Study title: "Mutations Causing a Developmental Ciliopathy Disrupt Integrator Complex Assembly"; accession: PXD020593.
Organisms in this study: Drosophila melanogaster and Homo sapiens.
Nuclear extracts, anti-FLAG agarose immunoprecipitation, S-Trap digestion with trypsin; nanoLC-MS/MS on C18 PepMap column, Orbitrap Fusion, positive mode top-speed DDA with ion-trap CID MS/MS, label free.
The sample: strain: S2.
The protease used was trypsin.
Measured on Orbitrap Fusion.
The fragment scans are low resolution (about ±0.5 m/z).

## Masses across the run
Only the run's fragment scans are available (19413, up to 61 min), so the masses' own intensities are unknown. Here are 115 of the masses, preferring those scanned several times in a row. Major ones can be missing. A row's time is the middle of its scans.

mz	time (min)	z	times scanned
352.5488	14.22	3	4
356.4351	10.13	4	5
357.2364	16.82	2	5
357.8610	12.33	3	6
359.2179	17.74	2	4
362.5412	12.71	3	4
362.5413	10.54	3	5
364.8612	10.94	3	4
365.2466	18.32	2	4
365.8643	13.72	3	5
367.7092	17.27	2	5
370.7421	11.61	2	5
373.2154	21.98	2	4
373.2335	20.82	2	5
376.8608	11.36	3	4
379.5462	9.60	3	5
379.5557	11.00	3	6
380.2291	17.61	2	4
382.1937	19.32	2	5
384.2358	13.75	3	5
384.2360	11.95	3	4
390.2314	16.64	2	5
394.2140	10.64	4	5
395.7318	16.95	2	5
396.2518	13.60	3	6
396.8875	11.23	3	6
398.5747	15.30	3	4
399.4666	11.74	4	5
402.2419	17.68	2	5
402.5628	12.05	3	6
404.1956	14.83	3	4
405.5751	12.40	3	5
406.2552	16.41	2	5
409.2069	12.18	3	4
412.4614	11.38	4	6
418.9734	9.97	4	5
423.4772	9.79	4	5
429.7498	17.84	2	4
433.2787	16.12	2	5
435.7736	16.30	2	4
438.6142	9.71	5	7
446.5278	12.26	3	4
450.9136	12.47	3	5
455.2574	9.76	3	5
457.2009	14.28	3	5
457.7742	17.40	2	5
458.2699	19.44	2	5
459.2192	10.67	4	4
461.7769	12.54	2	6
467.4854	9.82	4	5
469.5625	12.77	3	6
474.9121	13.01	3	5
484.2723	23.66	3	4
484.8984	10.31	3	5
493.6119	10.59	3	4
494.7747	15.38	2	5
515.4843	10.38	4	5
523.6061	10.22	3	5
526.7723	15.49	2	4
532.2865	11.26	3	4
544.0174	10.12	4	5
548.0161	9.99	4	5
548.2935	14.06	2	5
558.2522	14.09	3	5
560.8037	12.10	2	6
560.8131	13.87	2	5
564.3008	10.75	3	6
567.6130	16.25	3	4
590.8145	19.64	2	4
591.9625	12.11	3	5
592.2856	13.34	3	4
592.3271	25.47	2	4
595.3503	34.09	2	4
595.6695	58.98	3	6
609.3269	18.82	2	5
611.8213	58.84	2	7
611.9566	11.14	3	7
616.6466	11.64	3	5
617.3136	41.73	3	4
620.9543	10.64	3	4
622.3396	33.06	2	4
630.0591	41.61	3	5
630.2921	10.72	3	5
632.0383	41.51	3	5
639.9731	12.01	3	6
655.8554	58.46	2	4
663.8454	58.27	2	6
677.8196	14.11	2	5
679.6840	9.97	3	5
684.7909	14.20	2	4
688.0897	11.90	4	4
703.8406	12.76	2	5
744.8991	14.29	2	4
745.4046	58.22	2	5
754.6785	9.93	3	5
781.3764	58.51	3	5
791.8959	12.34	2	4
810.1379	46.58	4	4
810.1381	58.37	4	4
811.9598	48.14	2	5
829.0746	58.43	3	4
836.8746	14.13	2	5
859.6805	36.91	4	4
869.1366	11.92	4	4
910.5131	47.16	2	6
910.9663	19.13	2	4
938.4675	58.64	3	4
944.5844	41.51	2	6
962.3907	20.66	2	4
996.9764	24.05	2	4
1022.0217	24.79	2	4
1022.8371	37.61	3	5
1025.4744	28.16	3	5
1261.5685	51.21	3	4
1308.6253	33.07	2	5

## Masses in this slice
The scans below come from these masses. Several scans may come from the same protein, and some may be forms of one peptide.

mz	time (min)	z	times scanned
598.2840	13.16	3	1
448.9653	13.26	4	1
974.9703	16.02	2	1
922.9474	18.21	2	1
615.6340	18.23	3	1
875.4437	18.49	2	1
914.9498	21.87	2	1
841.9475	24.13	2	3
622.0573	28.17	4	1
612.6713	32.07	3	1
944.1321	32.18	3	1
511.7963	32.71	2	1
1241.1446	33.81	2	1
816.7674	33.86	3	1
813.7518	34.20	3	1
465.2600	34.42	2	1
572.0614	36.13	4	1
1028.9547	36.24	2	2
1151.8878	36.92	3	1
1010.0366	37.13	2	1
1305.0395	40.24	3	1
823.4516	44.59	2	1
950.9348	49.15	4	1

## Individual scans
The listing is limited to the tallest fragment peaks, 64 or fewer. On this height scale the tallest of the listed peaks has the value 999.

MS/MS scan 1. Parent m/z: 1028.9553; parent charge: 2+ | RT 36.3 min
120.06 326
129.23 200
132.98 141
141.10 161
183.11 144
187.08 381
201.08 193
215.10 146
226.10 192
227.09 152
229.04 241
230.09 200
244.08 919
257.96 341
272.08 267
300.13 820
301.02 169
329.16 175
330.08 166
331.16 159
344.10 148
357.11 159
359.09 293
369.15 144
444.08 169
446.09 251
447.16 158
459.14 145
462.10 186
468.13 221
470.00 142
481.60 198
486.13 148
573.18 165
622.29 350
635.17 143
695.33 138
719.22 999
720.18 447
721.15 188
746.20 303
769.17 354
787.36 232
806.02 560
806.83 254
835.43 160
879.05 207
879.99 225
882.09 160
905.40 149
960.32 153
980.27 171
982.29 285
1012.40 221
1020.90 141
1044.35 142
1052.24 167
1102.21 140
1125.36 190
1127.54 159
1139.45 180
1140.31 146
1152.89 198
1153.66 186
Peptide call: LWFPC(cam)VDSFADPC(cam)TWR (confident, 99%)
From: Transcription initiation factor TFIID subunit 2 (Taf2, Q24325)
Fragment assignments:
m/z 120.06: F immonium
m/z 272.08: a2
m/z 300.13: b2
m/z 344.10: y2-NH3
m/z 462.10: y3
m/z 622.29: y4
m/z 719.22: y5
m/z 720.18: y5 M+1
m/z 806.02: y13++
m/z 905.40: y7
m/z 1052.24: y8
m/z 1139.45: y9
m/z 1140.31: y9 M+1

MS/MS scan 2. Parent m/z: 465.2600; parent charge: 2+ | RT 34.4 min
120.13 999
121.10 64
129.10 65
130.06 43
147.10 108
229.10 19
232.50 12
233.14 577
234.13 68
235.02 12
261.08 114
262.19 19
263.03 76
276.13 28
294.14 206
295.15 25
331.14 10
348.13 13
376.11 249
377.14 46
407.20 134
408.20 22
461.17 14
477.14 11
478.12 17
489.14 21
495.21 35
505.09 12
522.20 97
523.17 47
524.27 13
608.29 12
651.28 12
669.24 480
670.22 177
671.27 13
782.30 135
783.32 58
Peptide call: FLFDLFK (confident, 99%)
From: Transcription initiation factor TFIID subunit 2 (Taf2, Q24325)
Fragment assignments:
m/z 129.10: y1-H2O
m/z 147.10: y1
m/z 233.14: a2
m/z 261.08: b2
m/z 276.13: y2-H2O
m/z 294.14: y2
m/z 407.20: y3
m/z 408.20: b3
m/z 495.21: a4
m/z 522.20: y4
m/z 523.17: b4
m/z 524.27: b4 M+1
m/z 669.24: y5
m/z 670.22: y5 M+1
m/z 782.30: y6
m/z 783.32: b6

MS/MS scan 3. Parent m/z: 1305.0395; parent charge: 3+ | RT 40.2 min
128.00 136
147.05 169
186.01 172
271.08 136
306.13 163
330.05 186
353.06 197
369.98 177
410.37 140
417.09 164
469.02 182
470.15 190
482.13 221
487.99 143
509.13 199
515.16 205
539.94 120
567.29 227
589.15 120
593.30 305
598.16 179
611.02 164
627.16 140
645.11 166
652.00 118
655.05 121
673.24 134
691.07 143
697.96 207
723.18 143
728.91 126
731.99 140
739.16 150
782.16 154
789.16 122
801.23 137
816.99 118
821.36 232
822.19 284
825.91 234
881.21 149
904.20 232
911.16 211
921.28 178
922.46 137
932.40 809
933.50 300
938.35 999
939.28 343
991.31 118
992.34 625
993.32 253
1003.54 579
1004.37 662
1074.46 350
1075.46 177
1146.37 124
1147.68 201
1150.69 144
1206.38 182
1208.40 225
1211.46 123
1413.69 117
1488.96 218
Peptide call: no reliable match

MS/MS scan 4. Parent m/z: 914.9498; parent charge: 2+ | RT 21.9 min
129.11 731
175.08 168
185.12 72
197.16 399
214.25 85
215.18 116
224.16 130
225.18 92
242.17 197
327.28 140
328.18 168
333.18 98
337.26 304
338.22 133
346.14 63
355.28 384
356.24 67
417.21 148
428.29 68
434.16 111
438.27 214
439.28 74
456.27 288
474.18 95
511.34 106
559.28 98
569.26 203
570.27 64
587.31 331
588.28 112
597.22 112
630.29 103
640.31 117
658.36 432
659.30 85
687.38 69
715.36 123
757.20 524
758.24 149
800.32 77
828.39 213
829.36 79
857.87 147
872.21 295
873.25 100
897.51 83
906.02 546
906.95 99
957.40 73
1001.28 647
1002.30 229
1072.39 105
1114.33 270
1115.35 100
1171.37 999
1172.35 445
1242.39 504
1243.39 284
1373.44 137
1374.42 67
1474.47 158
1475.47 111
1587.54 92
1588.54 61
Peptide call: KLLTMAGIEDC(cam)YTSAR (confident, 99%)
From: Small ribosomal subunit protein uS5 (RpS2, P31009)
Fragment assignments:
m/z 175.08: y1
m/z 224.16: b2-H2O
m/z 242.17: b2
m/z 327.28: a3
m/z 333.18: y3
m/z 337.26: b3-H2O
m/z 355.28: b3
m/z 356.24: b3 M+1
m/z 428.29: a4
m/z 434.16: y4
m/z 438.27: b4-H2O
m/z 456.27: b4
m/z 559.28: a5
m/z 569.26: b5-H2O
m/z 587.31: b5
m/z 588.28: b5 M+1
m/z 597.22: y5
m/z 630.29: a6
m/z 640.31: b6-H2O
m/z 658.36: b6
m/z 659.30: b6 M+1
m/z 715.36: b7
m/z 757.20: y6
m/z 758.24: y6 M+1
m/z 800.32: a8
m/z 828.39: b8
m/z 829.36: b8 M+1
m/z 872.21: y7
m/z 873.25: y7 M+1
m/z 906.02: prec-H2O++
m/z 957.40: b9
m/z 1001.28: y8
m/z 1002.30: y8 M+1
m/z 1072.39: b10
m/z 1114.33: y9
m/z 1115.35: y9 M+1
m/z 1171.37: y10
m/z 1172.35: y10 M+1
m/z 1242.39: y11
m/z 1243.39: y11 M+1
m/z 1373.44: y12
m/z 1374.42: y12 M+1
m/z 1474.47: y13
m/z 1475.47: y13 M+1
m/z 1587.54: y14
m/z 1588.54: y14 M+1

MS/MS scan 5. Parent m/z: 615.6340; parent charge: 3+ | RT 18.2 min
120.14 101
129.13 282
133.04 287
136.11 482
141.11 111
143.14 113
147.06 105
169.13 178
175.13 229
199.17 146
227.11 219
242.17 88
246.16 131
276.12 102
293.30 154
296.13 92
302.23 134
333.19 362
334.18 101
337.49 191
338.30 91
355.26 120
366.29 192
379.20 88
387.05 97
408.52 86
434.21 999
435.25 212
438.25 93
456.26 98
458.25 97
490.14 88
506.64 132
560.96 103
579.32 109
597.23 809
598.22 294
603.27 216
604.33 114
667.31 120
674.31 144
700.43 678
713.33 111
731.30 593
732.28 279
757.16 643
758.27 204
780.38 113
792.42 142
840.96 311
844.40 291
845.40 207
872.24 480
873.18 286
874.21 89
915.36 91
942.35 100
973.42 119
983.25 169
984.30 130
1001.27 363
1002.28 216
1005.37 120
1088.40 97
Relative to scan 4, this peptide measures about 16.00 Da heavier. Shared peaks include that scan's b4, y1, y3, y4, y5, y6, y7 and y8. Shifted by that mass: scan 4's b5 to 603.27, b6 to 674.31, b7 to 731.30, b8 to 844.40, b9 to 973.42.
Peptide call: KLLTM(ox)AGIEDC(cam)YTSAR (confident, 99%)
From: Small ribosomal subunit protein uS5 (RpS2, P31009)
Fragment assignments:
m/z 136.11: Y immonium
m/z 175.13: y1
m/z 242.17: b2
m/z 246.16: y2
m/z 302.23: b5++
m/z 333.19: y3
m/z 355.26: b3
m/z 366.29: b7++
m/z 379.20: y6++
m/z 434.21: y4
m/z 435.25: y4 M+1
m/z 438.25: b4-H2O
m/z 456.26: b4
m/z 597.23: y5
m/z 598.22: y5 M+1
m/z 603.27: b5
m/z 604.33: b5 M+1
m/z 674.31: b6
m/z 713.33: b7-H2O
m/z 731.30: b7
m/z 732.28: b7 M+1
m/z 757.16: y6
m/z 758.27: y6 M+1
m/z 844.40: b8
m/z 872.24: y7
m/z 873.18: y7 M+1
m/z 973.42: b9
m/z 1001.27: y8
m/z 1002.28: y8 M+1
m/z 1088.40: b10

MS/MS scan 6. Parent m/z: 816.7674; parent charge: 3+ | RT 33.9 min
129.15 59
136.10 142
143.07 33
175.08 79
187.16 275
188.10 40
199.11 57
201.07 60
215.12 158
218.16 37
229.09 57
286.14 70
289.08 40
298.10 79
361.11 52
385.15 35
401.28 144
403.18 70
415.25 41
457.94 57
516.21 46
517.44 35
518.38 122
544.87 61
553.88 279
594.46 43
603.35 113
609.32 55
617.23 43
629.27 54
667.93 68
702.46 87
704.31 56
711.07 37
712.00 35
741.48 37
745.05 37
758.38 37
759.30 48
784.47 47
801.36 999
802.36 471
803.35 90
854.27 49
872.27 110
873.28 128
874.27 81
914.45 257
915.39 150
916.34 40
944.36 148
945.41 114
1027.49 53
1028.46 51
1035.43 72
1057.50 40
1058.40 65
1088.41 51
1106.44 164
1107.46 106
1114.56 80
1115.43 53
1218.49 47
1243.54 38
Peptide call: EATKVDEVYAVESLIPSSLLER (confident, 99%)
From: LD14127p (Polr1E, Q9VE94)
Fragment assignments:
m/z 136.10: Y immonium
m/z 175.08: y1
m/z 201.07: b2
m/z 286.14: y2-H2O
m/z 401.28: y7++
m/z 518.38: b9++
m/z 553.88: b10++
m/z 603.35: b11++
m/z 617.23: y5
m/z 667.93: b12++
m/z 702.46: b13-H2O++
m/z 704.31: y6
m/z 801.36: y7
m/z 802.36: y7 M+1
m/z 854.27: b8-H2O
m/z 872.27: b8
m/z 873.28: b16++
m/z 914.45: y8
m/z 915.39: y8 M+1
m/z 1027.49: y9
m/z 1035.43: b9
m/z 1088.41: b10-H2O
m/z 1106.44: b10
m/z 1107.46: b10 M+1
m/z 1114.56: y10
m/z 1115.43: y10 M+1
m/z 1243.54: y11

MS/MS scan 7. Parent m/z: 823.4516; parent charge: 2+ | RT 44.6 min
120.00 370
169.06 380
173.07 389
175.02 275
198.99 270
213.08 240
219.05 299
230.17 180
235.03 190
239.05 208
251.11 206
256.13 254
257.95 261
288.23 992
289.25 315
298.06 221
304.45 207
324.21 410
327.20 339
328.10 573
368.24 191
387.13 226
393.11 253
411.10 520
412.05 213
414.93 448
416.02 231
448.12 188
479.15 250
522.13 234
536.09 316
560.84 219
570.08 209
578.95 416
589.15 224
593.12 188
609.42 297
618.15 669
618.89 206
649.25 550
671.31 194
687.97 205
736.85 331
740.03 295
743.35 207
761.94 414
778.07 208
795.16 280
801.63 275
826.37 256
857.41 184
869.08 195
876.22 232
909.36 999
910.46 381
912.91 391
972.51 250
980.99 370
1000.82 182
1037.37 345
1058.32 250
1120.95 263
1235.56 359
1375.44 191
Peptide call: (pyro)-QVLSPTQFLDFVIR (confident, 99%)
From: Shattered (shtd, Q9VXV3)
Fragment assignments:
m/z 120.00: F immonium
m/z 175.02: y1
m/z 288.23: y2
m/z 324.21: b3
m/z 387.13: y3
m/z 393.11: b4-H2O
m/z 411.10: b4
m/z 609.42: b6 or y10-H2O++
m/z 618.15: y10++
m/z 649.25: y5
m/z 909.36: y7
m/z 910.46: y7 M+1
m/z 1037.37: y8
m/z 1235.56: y10

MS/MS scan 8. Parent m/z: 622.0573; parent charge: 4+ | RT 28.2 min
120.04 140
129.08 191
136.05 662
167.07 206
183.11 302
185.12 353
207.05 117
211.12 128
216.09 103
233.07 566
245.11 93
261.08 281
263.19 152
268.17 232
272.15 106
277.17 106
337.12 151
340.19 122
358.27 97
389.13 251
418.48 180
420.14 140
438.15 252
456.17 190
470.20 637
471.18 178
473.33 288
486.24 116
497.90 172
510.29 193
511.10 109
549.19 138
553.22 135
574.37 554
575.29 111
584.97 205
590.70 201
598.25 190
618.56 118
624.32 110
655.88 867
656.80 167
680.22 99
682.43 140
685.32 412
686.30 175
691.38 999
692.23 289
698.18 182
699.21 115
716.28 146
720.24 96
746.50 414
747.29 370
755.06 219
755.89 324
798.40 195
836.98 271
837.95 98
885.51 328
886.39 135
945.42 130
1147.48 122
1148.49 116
Peptide call: EMPLGSTPYQAYSDFLSKPTPR (confident, 99%)
From: Small ribosomal subunit protein uS5 (RpS2, P31009)
Fragment assignments:
m/z 120.04: F immonium
m/z 136.05: Y immonium
m/z 233.07: a2
m/z 261.08: b2
m/z 272.15: y2
m/z 358.27: b3
m/z 470.20: y4
m/z 473.33: y8++
m/z 574.37: y10++
m/z 590.70: y15+++
m/z 598.25: y5
m/z 655.88: y11++
m/z 685.32: y6
m/z 686.30: y6 M+1
m/z 691.38: y12++
m/z 698.18: b7-H2O
m/z 716.28: b7
m/z 746.50: y13-H2O++
m/z 755.89: y13++
m/z 798.40: y7
m/z 836.98: y14++
m/z 885.51: y15++
m/z 945.42: y8
m/z 1147.48: y10

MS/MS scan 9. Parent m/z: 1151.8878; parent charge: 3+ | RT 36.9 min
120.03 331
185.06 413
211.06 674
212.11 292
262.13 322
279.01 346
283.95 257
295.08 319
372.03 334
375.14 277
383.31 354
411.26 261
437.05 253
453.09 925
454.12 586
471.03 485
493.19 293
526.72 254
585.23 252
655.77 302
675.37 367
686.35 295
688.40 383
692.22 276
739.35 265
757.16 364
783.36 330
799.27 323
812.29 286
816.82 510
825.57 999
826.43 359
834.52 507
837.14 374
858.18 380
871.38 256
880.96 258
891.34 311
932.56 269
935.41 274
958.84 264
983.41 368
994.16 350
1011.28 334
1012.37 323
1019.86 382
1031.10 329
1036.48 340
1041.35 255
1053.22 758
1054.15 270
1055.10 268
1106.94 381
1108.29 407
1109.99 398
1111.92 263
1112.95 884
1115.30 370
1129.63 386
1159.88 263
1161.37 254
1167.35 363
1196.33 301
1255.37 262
Peptide call: SPQSAPAWDANNAQQTLPSIPLITDDDDFGLR (probable, 90%)
From: Ell-associated factor Eaf (Eaf, Q7JRJ1)
Fragment assignments:
m/z 120.03: F immonium
m/z 185.06: b2
m/z 471.03: b5
m/z 834.52: b16++
m/z 837.14: y7
m/z 891.34: b17++
m/z 935.41: y17-H2O++ or y8-NH3
m/z 1011.28: b10
m/z 1053.22: y9
m/z 1054.15: y9 M+1
m/z 1108.29: y20++ or b11-NH3

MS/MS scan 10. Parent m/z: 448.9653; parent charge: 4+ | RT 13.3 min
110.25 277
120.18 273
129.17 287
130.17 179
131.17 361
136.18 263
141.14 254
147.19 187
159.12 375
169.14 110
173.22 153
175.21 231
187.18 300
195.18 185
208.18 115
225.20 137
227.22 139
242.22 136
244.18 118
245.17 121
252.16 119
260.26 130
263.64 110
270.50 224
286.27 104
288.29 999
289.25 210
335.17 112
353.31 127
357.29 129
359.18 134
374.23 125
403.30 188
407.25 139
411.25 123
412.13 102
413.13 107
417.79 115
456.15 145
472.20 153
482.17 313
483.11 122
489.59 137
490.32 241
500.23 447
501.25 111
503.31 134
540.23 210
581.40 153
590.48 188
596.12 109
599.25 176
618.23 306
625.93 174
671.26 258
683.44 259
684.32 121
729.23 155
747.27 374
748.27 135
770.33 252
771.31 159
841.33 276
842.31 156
Peptide call: LQGEDASNHAVMHDLR (confident, 99%)
From: Nuclear nucleic acid-binding protein C1D (Rrp47, Q9VXL4)
Fragment assignments:
m/z 175.21: y1
m/z 242.22: b2
m/z 288.29: y2
m/z 403.30: y3
m/z 540.23: y4
m/z 590.48: y10++
m/z 618.23: b12-H2O++
m/z 625.93: y11++
m/z 671.26: y5
m/z 683.44: y12++
m/z 770.33: y6
m/z 771.31: y6 M+1
m/z 841.33: y7
m/z 842.31: y7 M+1

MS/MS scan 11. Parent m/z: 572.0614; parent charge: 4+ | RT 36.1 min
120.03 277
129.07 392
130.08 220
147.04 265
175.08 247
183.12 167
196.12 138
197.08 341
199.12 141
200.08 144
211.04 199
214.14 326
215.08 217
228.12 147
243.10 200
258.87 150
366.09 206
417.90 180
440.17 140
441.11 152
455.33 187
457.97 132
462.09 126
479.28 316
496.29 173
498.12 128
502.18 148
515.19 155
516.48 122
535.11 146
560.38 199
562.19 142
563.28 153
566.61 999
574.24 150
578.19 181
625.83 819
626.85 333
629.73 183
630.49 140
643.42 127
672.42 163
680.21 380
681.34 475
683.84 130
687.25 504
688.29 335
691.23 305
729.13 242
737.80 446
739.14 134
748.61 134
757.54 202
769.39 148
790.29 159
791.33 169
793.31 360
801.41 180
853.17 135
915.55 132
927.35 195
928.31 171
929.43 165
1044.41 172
Peptide call: DHLLGSGILEPLLHVLSNSDR (confident, 99%)
From: Importin subunit alpha (Kap-alpha1, O76521)
Fragment assignments:
m/z 175.08: y1
m/z 366.09: b3
m/z 479.28: b4
m/z 566.61: b11++
m/z 578.19: y5
m/z 625.83: y11++
m/z 680.21: b7
m/z 691.23: y6
m/z 748.61: b14++
m/z 790.29: y7
m/z 793.31: b8
m/z 927.35: y8

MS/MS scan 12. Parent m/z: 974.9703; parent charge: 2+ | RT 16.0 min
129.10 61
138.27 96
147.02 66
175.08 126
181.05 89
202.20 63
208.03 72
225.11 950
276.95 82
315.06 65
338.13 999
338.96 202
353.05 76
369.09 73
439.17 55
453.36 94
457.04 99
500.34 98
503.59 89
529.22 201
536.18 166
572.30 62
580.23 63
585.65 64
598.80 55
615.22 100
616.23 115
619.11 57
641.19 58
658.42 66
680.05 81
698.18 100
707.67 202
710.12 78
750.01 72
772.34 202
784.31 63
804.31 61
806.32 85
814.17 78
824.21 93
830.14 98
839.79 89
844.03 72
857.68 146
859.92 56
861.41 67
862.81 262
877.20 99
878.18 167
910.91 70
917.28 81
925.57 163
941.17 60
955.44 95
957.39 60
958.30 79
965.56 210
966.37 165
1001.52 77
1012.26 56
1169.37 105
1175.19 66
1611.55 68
Peptide call: SHLPTPTNTLDNEPQER (confident, 99%)
From: Transcription initiation factor TFIID subunit 2 (Taf2, Q24325)
Fragment assignments:
m/z 175.08: y1
m/z 208.03: b2-NH3
m/z 225.11: b2
m/z 338.13: b3
m/z 529.22: y4
m/z 536.18: b5
m/z 615.22: b6-H2O
m/z 616.23: b6-NH3
m/z 641.19: y5-NH3
m/z 658.42: y5
m/z 772.34: y6
m/z 806.32: y14++
m/z 862.81: y15++

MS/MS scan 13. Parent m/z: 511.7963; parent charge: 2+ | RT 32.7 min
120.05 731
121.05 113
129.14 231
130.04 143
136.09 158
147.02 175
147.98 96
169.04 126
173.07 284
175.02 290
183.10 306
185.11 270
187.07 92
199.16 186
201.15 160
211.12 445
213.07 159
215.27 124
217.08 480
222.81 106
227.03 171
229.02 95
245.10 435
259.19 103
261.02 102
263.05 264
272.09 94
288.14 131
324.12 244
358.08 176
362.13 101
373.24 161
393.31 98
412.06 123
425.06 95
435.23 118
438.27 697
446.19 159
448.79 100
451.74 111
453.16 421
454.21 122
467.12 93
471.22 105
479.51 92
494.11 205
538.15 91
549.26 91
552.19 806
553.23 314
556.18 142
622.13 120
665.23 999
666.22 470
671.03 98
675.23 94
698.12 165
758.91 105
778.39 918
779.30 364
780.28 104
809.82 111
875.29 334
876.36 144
Peptide call: FPLLVFMR (confident, 99%)
From: Gamma-tubulin complex component 4 homolog (Grip75, Q9VKU7)
Fragment assignments:
m/z 175.02: y1
m/z 217.08: a2
m/z 227.03: b2-H2O
m/z 245.10: b2
m/z 358.08: b3
m/z 438.27: y7++
m/z 453.16: y3
m/z 454.21: y3 M+1
m/z 471.22: b4
m/z 552.19: y4
m/z 553.23: y4 M+1
m/z 665.23: y5
m/z 666.22: y5 M+1
m/z 778.39: y6
m/z 779.30: y6 M+1
m/z 875.29: y7
m/z 876.36: y7 M+1

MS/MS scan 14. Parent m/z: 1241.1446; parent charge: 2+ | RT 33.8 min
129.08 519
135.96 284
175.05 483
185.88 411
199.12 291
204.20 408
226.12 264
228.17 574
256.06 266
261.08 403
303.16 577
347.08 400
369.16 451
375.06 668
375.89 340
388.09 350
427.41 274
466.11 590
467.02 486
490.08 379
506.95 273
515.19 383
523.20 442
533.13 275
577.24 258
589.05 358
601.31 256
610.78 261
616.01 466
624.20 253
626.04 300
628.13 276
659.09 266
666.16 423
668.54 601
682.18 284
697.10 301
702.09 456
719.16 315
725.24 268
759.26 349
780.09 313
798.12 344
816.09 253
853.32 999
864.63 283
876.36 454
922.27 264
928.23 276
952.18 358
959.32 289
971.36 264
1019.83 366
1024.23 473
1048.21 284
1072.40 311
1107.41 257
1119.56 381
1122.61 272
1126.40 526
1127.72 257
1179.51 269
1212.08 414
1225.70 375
Peptide call: LNFIDVGTGSLGQGVAVGAGMAYVGK (confident, 99%)
From: transketolase (Tkt, Q9VHN7)
Fragment assignments:
m/z 129.08: y1-H2O
m/z 135.96: Y immonium
m/z 204.20: y2
m/z 228.17: b2
m/z 303.16: y3
m/z 347.08: a3
m/z 375.06: b3
m/z 466.11: y4
m/z 702.09: b6
m/z 725.24: y7
m/z 759.26: b7
m/z 853.32: y9
m/z 952.18: y10
m/z 1122.61: y12
m/z 1127.72: y24++
m/z 1179.51: y13

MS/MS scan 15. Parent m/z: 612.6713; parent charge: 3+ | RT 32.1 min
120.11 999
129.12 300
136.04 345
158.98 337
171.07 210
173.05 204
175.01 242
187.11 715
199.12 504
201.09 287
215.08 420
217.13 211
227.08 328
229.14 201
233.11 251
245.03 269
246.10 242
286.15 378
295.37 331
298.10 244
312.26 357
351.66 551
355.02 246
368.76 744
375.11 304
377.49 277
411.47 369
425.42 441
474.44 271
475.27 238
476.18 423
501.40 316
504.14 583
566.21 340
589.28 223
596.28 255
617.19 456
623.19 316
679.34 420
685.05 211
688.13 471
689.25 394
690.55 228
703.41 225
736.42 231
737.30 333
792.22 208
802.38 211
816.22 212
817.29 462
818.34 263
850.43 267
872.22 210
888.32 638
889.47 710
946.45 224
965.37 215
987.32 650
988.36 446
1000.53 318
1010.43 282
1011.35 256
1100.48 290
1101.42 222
Peptide call: FPAAVHLIVAEALEEAR (confident, 99%)
From: Shattered (shtd, Q9VXV3)
Fragment assignments:
m/z 120.11: F immonium
m/z 175.01: y1
m/z 245.03: b2
m/z 298.10: b3-H2O
m/z 312.26: b6++
m/z 368.76: b7++
m/z 375.11: y3
m/z 425.42: b8++
m/z 504.14: y4
m/z 617.19: y5
m/z 623.19: b6
m/z 688.13: y6
m/z 736.42: b7
m/z 817.29: y7
m/z 818.34: y7 M+1
m/z 888.32: y8
m/z 987.32: y9
m/z 988.36: y9 M+1
m/z 1100.48: y10
m/z 1101.42: y10 M+1

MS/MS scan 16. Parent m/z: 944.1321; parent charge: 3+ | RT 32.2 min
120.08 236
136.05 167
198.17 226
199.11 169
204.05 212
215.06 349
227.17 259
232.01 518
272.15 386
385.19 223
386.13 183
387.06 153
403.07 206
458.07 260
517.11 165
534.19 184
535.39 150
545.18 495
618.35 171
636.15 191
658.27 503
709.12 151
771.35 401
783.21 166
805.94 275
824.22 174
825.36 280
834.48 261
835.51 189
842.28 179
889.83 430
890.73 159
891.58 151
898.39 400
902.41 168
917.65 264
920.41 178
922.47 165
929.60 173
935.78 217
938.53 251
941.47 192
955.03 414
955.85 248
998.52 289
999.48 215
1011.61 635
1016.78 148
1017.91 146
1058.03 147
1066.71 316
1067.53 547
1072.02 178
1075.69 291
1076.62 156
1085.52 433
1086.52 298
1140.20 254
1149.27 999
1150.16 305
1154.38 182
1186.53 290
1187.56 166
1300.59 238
Peptide call: AC(cam)GNMFQLLQGHSAETSGGLLIC(cam)LPR (confident, 99%)
From: Inactive selenide, water dikinase-like protein (Sps1, O18373)
Fragment assignments:
m/z 120.08: F immonium
m/z 204.05: a2
m/z 232.01: b2
m/z 272.15: y2
m/z 385.19: y3
m/z 403.07: b4
m/z 517.11: b5-NH3
m/z 534.19: b5
m/z 545.18: y4
m/z 658.27: y5
m/z 771.35: y6
m/z 805.94: y15++
m/z 825.36: y16-H2O++
m/z 834.48: y16++
m/z 898.39: y17++
m/z 920.41: y25+++
m/z 941.47: y8
m/z 955.03: y18++
m/z 998.52: y9
m/z 999.48: y9 M+1
m/z 1011.61: y19++
m/z 1067.53: y10-H2O
m/z 1075.69: y20++
m/z 1085.52: y10
m/z 1086.52: y10 M+1
m/z 1140.20: y21-H2O++
m/z 1149.27: y21++
m/z 1186.53: y11
m/z 1187.56: y11 M+1
m/z 1300.59: y24++

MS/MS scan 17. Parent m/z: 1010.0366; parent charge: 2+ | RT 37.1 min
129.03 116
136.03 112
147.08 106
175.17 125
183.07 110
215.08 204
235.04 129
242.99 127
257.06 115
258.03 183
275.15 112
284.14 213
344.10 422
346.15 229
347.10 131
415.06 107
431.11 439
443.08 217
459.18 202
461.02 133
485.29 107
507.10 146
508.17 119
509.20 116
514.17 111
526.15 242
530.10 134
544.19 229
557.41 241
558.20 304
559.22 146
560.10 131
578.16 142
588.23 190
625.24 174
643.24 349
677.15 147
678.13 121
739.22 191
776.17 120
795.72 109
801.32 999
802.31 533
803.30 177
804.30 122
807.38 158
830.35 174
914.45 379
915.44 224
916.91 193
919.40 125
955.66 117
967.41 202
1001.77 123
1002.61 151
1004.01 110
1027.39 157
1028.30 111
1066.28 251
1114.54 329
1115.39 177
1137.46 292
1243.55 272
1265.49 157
Against scan 6, the neutral mass is about 429.22 Da lighter. Shared peaks include scan 6's y7, y8, y9, y10 and y11. Shifted by that mass: that scan's b8 to 443.08 (b4 here), b10 to 677.15 (b6 here).
Peptide call: VDEVYAVESLIPSSLLER (confident, 99%)
From: LD14127p (Polr1E, Q9VE94)
Fragment assignments:
m/z 136.03: Y immonium
m/z 215.08: b2
m/z 344.10: b3
m/z 415.06: a4
m/z 443.08: b4
m/z 514.17: y9++
m/z 530.10: y4
m/z 558.20: y10++
m/z 578.16: a5
m/z 588.23: b5-H2O
m/z 677.15: b6
m/z 776.17: b7
m/z 801.32: y7
m/z 802.31: y7 M+1
m/z 914.45: y8
m/z 915.44: y8 M+1
m/z 1027.39: y9
m/z 1028.30: y9 M+1
m/z 1114.54: y10
m/z 1115.39: y10 M+1
m/z 1243.55: y11

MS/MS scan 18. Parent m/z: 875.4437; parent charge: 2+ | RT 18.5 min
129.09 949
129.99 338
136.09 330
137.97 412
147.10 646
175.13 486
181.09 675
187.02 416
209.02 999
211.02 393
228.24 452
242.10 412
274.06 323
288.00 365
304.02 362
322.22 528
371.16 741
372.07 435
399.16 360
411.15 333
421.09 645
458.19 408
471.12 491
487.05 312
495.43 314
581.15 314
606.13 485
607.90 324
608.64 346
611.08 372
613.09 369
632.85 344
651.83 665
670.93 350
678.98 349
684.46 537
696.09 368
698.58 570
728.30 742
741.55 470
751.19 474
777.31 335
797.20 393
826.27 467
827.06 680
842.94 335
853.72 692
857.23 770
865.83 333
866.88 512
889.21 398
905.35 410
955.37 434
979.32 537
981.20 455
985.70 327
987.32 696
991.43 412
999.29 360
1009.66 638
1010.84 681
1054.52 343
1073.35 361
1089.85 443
Peptide call: HALVYAGDQVYTGEVK (probable, 90%)
From: LD14127p (Polr1E, Q9VE94)
Fragment assignments:
m/z 136.09: Y immonium
m/z 147.10: y1
m/z 181.09: a2
m/z 209.02: b2
m/z 322.22: b3
m/z 421.09: b4
m/z 955.37: b9
m/z 1054.52: b10

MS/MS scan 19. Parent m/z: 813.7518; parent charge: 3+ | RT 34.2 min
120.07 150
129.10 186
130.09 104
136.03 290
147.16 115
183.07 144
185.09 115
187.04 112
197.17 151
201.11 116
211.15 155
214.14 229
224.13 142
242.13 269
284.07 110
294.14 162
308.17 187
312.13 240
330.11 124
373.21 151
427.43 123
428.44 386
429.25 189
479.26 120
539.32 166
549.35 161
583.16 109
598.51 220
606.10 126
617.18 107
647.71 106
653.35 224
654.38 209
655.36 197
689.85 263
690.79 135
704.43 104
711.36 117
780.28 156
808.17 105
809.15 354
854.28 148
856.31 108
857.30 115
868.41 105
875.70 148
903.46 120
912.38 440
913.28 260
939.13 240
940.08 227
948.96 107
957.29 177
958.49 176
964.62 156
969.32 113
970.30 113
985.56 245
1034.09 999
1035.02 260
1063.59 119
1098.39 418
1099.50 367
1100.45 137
Peptide call: QLMPPWQPLHLPFPSQFGYR (probable, 90%)
From: PAX-interacting protein 1 (Ptip, Q9VUB7)
Fragment assignments:
m/z 120.07: F immonium
m/z 136.03: Y immonium
m/z 214.14: a2
m/z 224.13: b2-H2O
m/z 242.13: b2
m/z 373.21: b3
m/z 549.35: b5-H2O
m/z 653.35: y5-NH3
m/z 689.85: y17+++
m/z 780.28: y13++
m/z 854.28: y7
m/z 985.56: y16++
m/z 1034.09: y17++
m/z 1098.39: y9
m/z 1099.50: y9 M+1

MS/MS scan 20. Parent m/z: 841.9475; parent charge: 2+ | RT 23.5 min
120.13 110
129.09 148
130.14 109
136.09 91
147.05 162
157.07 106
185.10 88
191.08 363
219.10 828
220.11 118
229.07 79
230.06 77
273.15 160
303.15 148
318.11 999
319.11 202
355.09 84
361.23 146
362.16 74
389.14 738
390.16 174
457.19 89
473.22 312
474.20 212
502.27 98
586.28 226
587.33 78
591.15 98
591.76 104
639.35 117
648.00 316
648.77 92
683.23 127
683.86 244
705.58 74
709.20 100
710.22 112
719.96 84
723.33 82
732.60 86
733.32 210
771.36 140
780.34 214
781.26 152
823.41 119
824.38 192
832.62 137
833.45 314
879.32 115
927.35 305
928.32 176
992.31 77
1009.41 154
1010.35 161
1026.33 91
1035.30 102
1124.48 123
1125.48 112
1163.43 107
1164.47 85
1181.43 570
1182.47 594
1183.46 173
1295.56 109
Peptide call: AFVAIGDNN(deam)GHIGLGVK (probable, 90%) or AFVAIGDN(deam)NGHIGLGVK (unlikely, 10%)
The site of the modification is ambiguous.
From: Small ribosomal subunit protein uS5 (RpS2, P31009)
Fragment assignments (top candidate):
m/z 120.13: F immonium
m/z 129.09: y1-H2O
m/z 147.05: y1
m/z 191.08: a2
m/z 219.10: b2
m/z 229.07: y2-NH3
m/z 303.15: y3
m/z 318.11: b3
m/z 361.23: a4
m/z 389.14: b4
m/z 390.16: b4 M+1
m/z 473.22: y5
m/z 502.27: b5
m/z 586.28: y6
m/z 587.33: y6 M+1
m/z 591.15: y12++
m/z 648.00: y13++
m/z 683.23: y14++
m/z 723.33: y7
m/z 771.36: b8-NH3
m/z 780.34: y8
m/z 992.31: y10-NH3
m/z 1009.41: y10
m/z 1124.48: y11
m/z 1181.43: y12
m/z 1182.47: a12

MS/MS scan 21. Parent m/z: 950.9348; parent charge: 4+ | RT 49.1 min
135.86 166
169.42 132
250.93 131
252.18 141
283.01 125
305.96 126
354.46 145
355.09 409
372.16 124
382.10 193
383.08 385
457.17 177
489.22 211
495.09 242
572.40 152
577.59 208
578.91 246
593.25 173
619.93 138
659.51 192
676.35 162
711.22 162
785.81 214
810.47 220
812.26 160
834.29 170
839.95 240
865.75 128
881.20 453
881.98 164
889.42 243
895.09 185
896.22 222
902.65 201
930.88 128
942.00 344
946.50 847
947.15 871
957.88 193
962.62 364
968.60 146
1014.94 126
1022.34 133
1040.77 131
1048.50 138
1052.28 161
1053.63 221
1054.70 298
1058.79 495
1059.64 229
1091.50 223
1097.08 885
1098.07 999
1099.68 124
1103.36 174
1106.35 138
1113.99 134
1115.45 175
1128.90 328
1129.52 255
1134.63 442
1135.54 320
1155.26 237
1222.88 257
Peptide call: no peptide assigned

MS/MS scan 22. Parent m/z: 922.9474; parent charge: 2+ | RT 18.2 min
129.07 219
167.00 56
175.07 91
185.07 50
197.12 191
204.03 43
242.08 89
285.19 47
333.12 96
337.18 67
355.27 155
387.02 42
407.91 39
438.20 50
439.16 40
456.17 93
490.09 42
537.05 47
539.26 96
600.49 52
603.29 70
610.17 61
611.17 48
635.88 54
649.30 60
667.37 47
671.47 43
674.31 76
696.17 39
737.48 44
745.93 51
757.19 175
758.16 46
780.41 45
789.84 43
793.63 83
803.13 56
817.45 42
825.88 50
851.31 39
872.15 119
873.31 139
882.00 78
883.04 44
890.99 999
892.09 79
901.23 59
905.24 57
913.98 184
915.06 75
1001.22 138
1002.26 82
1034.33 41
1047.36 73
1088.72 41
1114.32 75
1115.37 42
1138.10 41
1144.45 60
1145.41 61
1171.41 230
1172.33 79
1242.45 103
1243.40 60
The same neutral mass as scan 5, in a different charge state and at about the same time. Shared peaks include scan 5's b4, b5, b6, y1, y3, y6, y7 and y8.
Peptide call: KLLTM(ox)AGIEDC(cam)YTSAR (confident, 99%)
From: Small ribosomal subunit protein uS5 (RpS2, P31009)
Fragment assignments:
m/z 175.07: y1
m/z 242.08: b2
m/z 333.12: y3
m/z 337.18: b3-H2O
m/z 355.27: b3
m/z 438.20: b4-H2O
m/z 456.17: b4
m/z 603.29: b5
m/z 674.31: b6
m/z 757.19: y6
m/z 758.16: y6 M+1
m/z 872.15: y7
m/z 913.98: prec-H2O++
m/z 1001.22: y8
m/z 1002.26: y8 M+1
m/z 1114.32: y9
m/z 1115.37: y9 M+1
m/z 1171.41: y10
m/z 1172.33: y10 M+1
m/z 1242.45: y11
m/z 1243.40: y11 M+1

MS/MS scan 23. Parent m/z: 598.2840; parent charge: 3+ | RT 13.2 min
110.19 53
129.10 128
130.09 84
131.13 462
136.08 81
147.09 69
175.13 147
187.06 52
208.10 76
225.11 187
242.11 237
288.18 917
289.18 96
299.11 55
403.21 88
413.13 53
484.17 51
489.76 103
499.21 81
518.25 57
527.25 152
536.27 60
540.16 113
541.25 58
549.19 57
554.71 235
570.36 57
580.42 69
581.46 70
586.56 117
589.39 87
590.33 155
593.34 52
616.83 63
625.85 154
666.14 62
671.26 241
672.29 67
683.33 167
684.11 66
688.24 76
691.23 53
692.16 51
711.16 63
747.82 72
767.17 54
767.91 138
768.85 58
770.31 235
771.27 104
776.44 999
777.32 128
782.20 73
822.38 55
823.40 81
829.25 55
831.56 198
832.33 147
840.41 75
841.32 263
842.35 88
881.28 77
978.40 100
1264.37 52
Same neutral mass as scan 10, in a different charge state and at about the same time. Recurring here: that scan's y3, y4, y5, y6, y7, y10++, y11++ and y12++.
Peptide call: LQGEDASNHAVMHDLR (confident, 99%)
From: Nuclear nucleic acid-binding protein C1D (Rrp47, Q9VXL4)
Fragment assignments:
m/z 175.13: y1
m/z 225.11: b2-NH3
m/z 242.11: b2
m/z 288.18: y2
m/z 299.11: b3
m/z 403.21: y3
m/z 489.76: y8++
m/z 499.21: y13+++
m/z 540.16: y4
m/z 590.33: y10++
m/z 616.83: y11-H2O++
m/z 625.85: y11++
m/z 671.26: y5
m/z 672.29: y5 M+1
m/z 683.33: y12++
m/z 747.82: y13++
m/z 770.31: y6
m/z 771.27: y6 M+1
m/z 776.44: y14++
m/z 823.40: y7-H2O
m/z 840.41: y15++
m/z 841.32: y7
m/z 842.35: y7 M+1
m/z 978.40: y8

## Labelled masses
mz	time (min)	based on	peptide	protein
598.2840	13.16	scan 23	LQGEDASNHAVMHDLR	Rrp47
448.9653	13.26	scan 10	LQGEDASNHAVMHDLR	Rrp47
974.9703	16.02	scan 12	SHLPTPTNTLDNEPQER	Taf2
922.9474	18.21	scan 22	KLLTM(ox)AGIEDC(cam)YTSAR	RpS2
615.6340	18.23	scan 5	KLLTM(ox)AGIEDC(cam)YTSAR	RpS2
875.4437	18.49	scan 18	HALVYAGDQVYTGEVK	Polr1E
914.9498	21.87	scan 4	KLLTMAGIEDC(cam)YTSAR	RpS2
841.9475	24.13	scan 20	AFVAIGDNN(deam)GHIGLGVK (site uncertain)	RpS2
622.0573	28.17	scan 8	EMPLGSTPYQAYSDFLSKPTPR	RpS2
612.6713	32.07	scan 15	FPAAVHLIVAEALEEAR	shtd
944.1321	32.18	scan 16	AC(cam)GNMFQLLQGHSAETSGGLLIC(cam)LPR	Sps1
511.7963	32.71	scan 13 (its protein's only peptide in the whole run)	FPLLVFMR	Grip75 (rests on one peptide)
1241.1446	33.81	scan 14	LNFIDVGTGSLGQGVAVGAGMAYVGK	Tkt
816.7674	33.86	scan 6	EATKVDEVYAVESLIPSSLLER	Polr1E
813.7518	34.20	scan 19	QLMPPWQPLHLPFPSQFGYR	Ptip
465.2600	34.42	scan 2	FLFDLFK	Taf2
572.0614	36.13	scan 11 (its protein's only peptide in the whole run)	DHLLGSGILEPLLHVLSNSDR	Kap-alpha1 (rests on one peptide)
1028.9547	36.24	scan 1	LWFPC(cam)VDSFADPC(cam)TWR	Taf2
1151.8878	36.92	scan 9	SPQSAPAWDANNAQQTLPSIPLITDDDDFGLR	Eaf
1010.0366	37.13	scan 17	VDEVYAVESLIPSSLLER	Polr1E
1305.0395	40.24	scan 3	unknown	-
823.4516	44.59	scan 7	(pyro)-QVLSPTQFLDFVIR	shtd
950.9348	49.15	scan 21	unknown	-

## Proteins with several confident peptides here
- Scans 1, 2 and 12: 3 peptides of Transcription initiation factor TFIID subunit 2 (Taf2, Q24325). These scans cover residues 180-195, 777-783 and 1026-1042 of its 1221 residues.
- Scans 4, 5, 8, 20 and 22: 3 peptides of Small ribosomal subunit protein uS5 (RpS2, P31009). These scans cover residues 109-125, 195-210 and 241-262 of its 267 residues.
- Scans 6, 17 and 18: 3 peptides of LD14127p (Polr1E, Q9VE94). These scans cover residues 48-63 and 188-209 of its 384 residues.
- Scans 7 and 15: 2 peptides of Shattered (shtd, Q9VXV3). These scans cover residues 678-691 and 1003-1019 of its 2030 residues.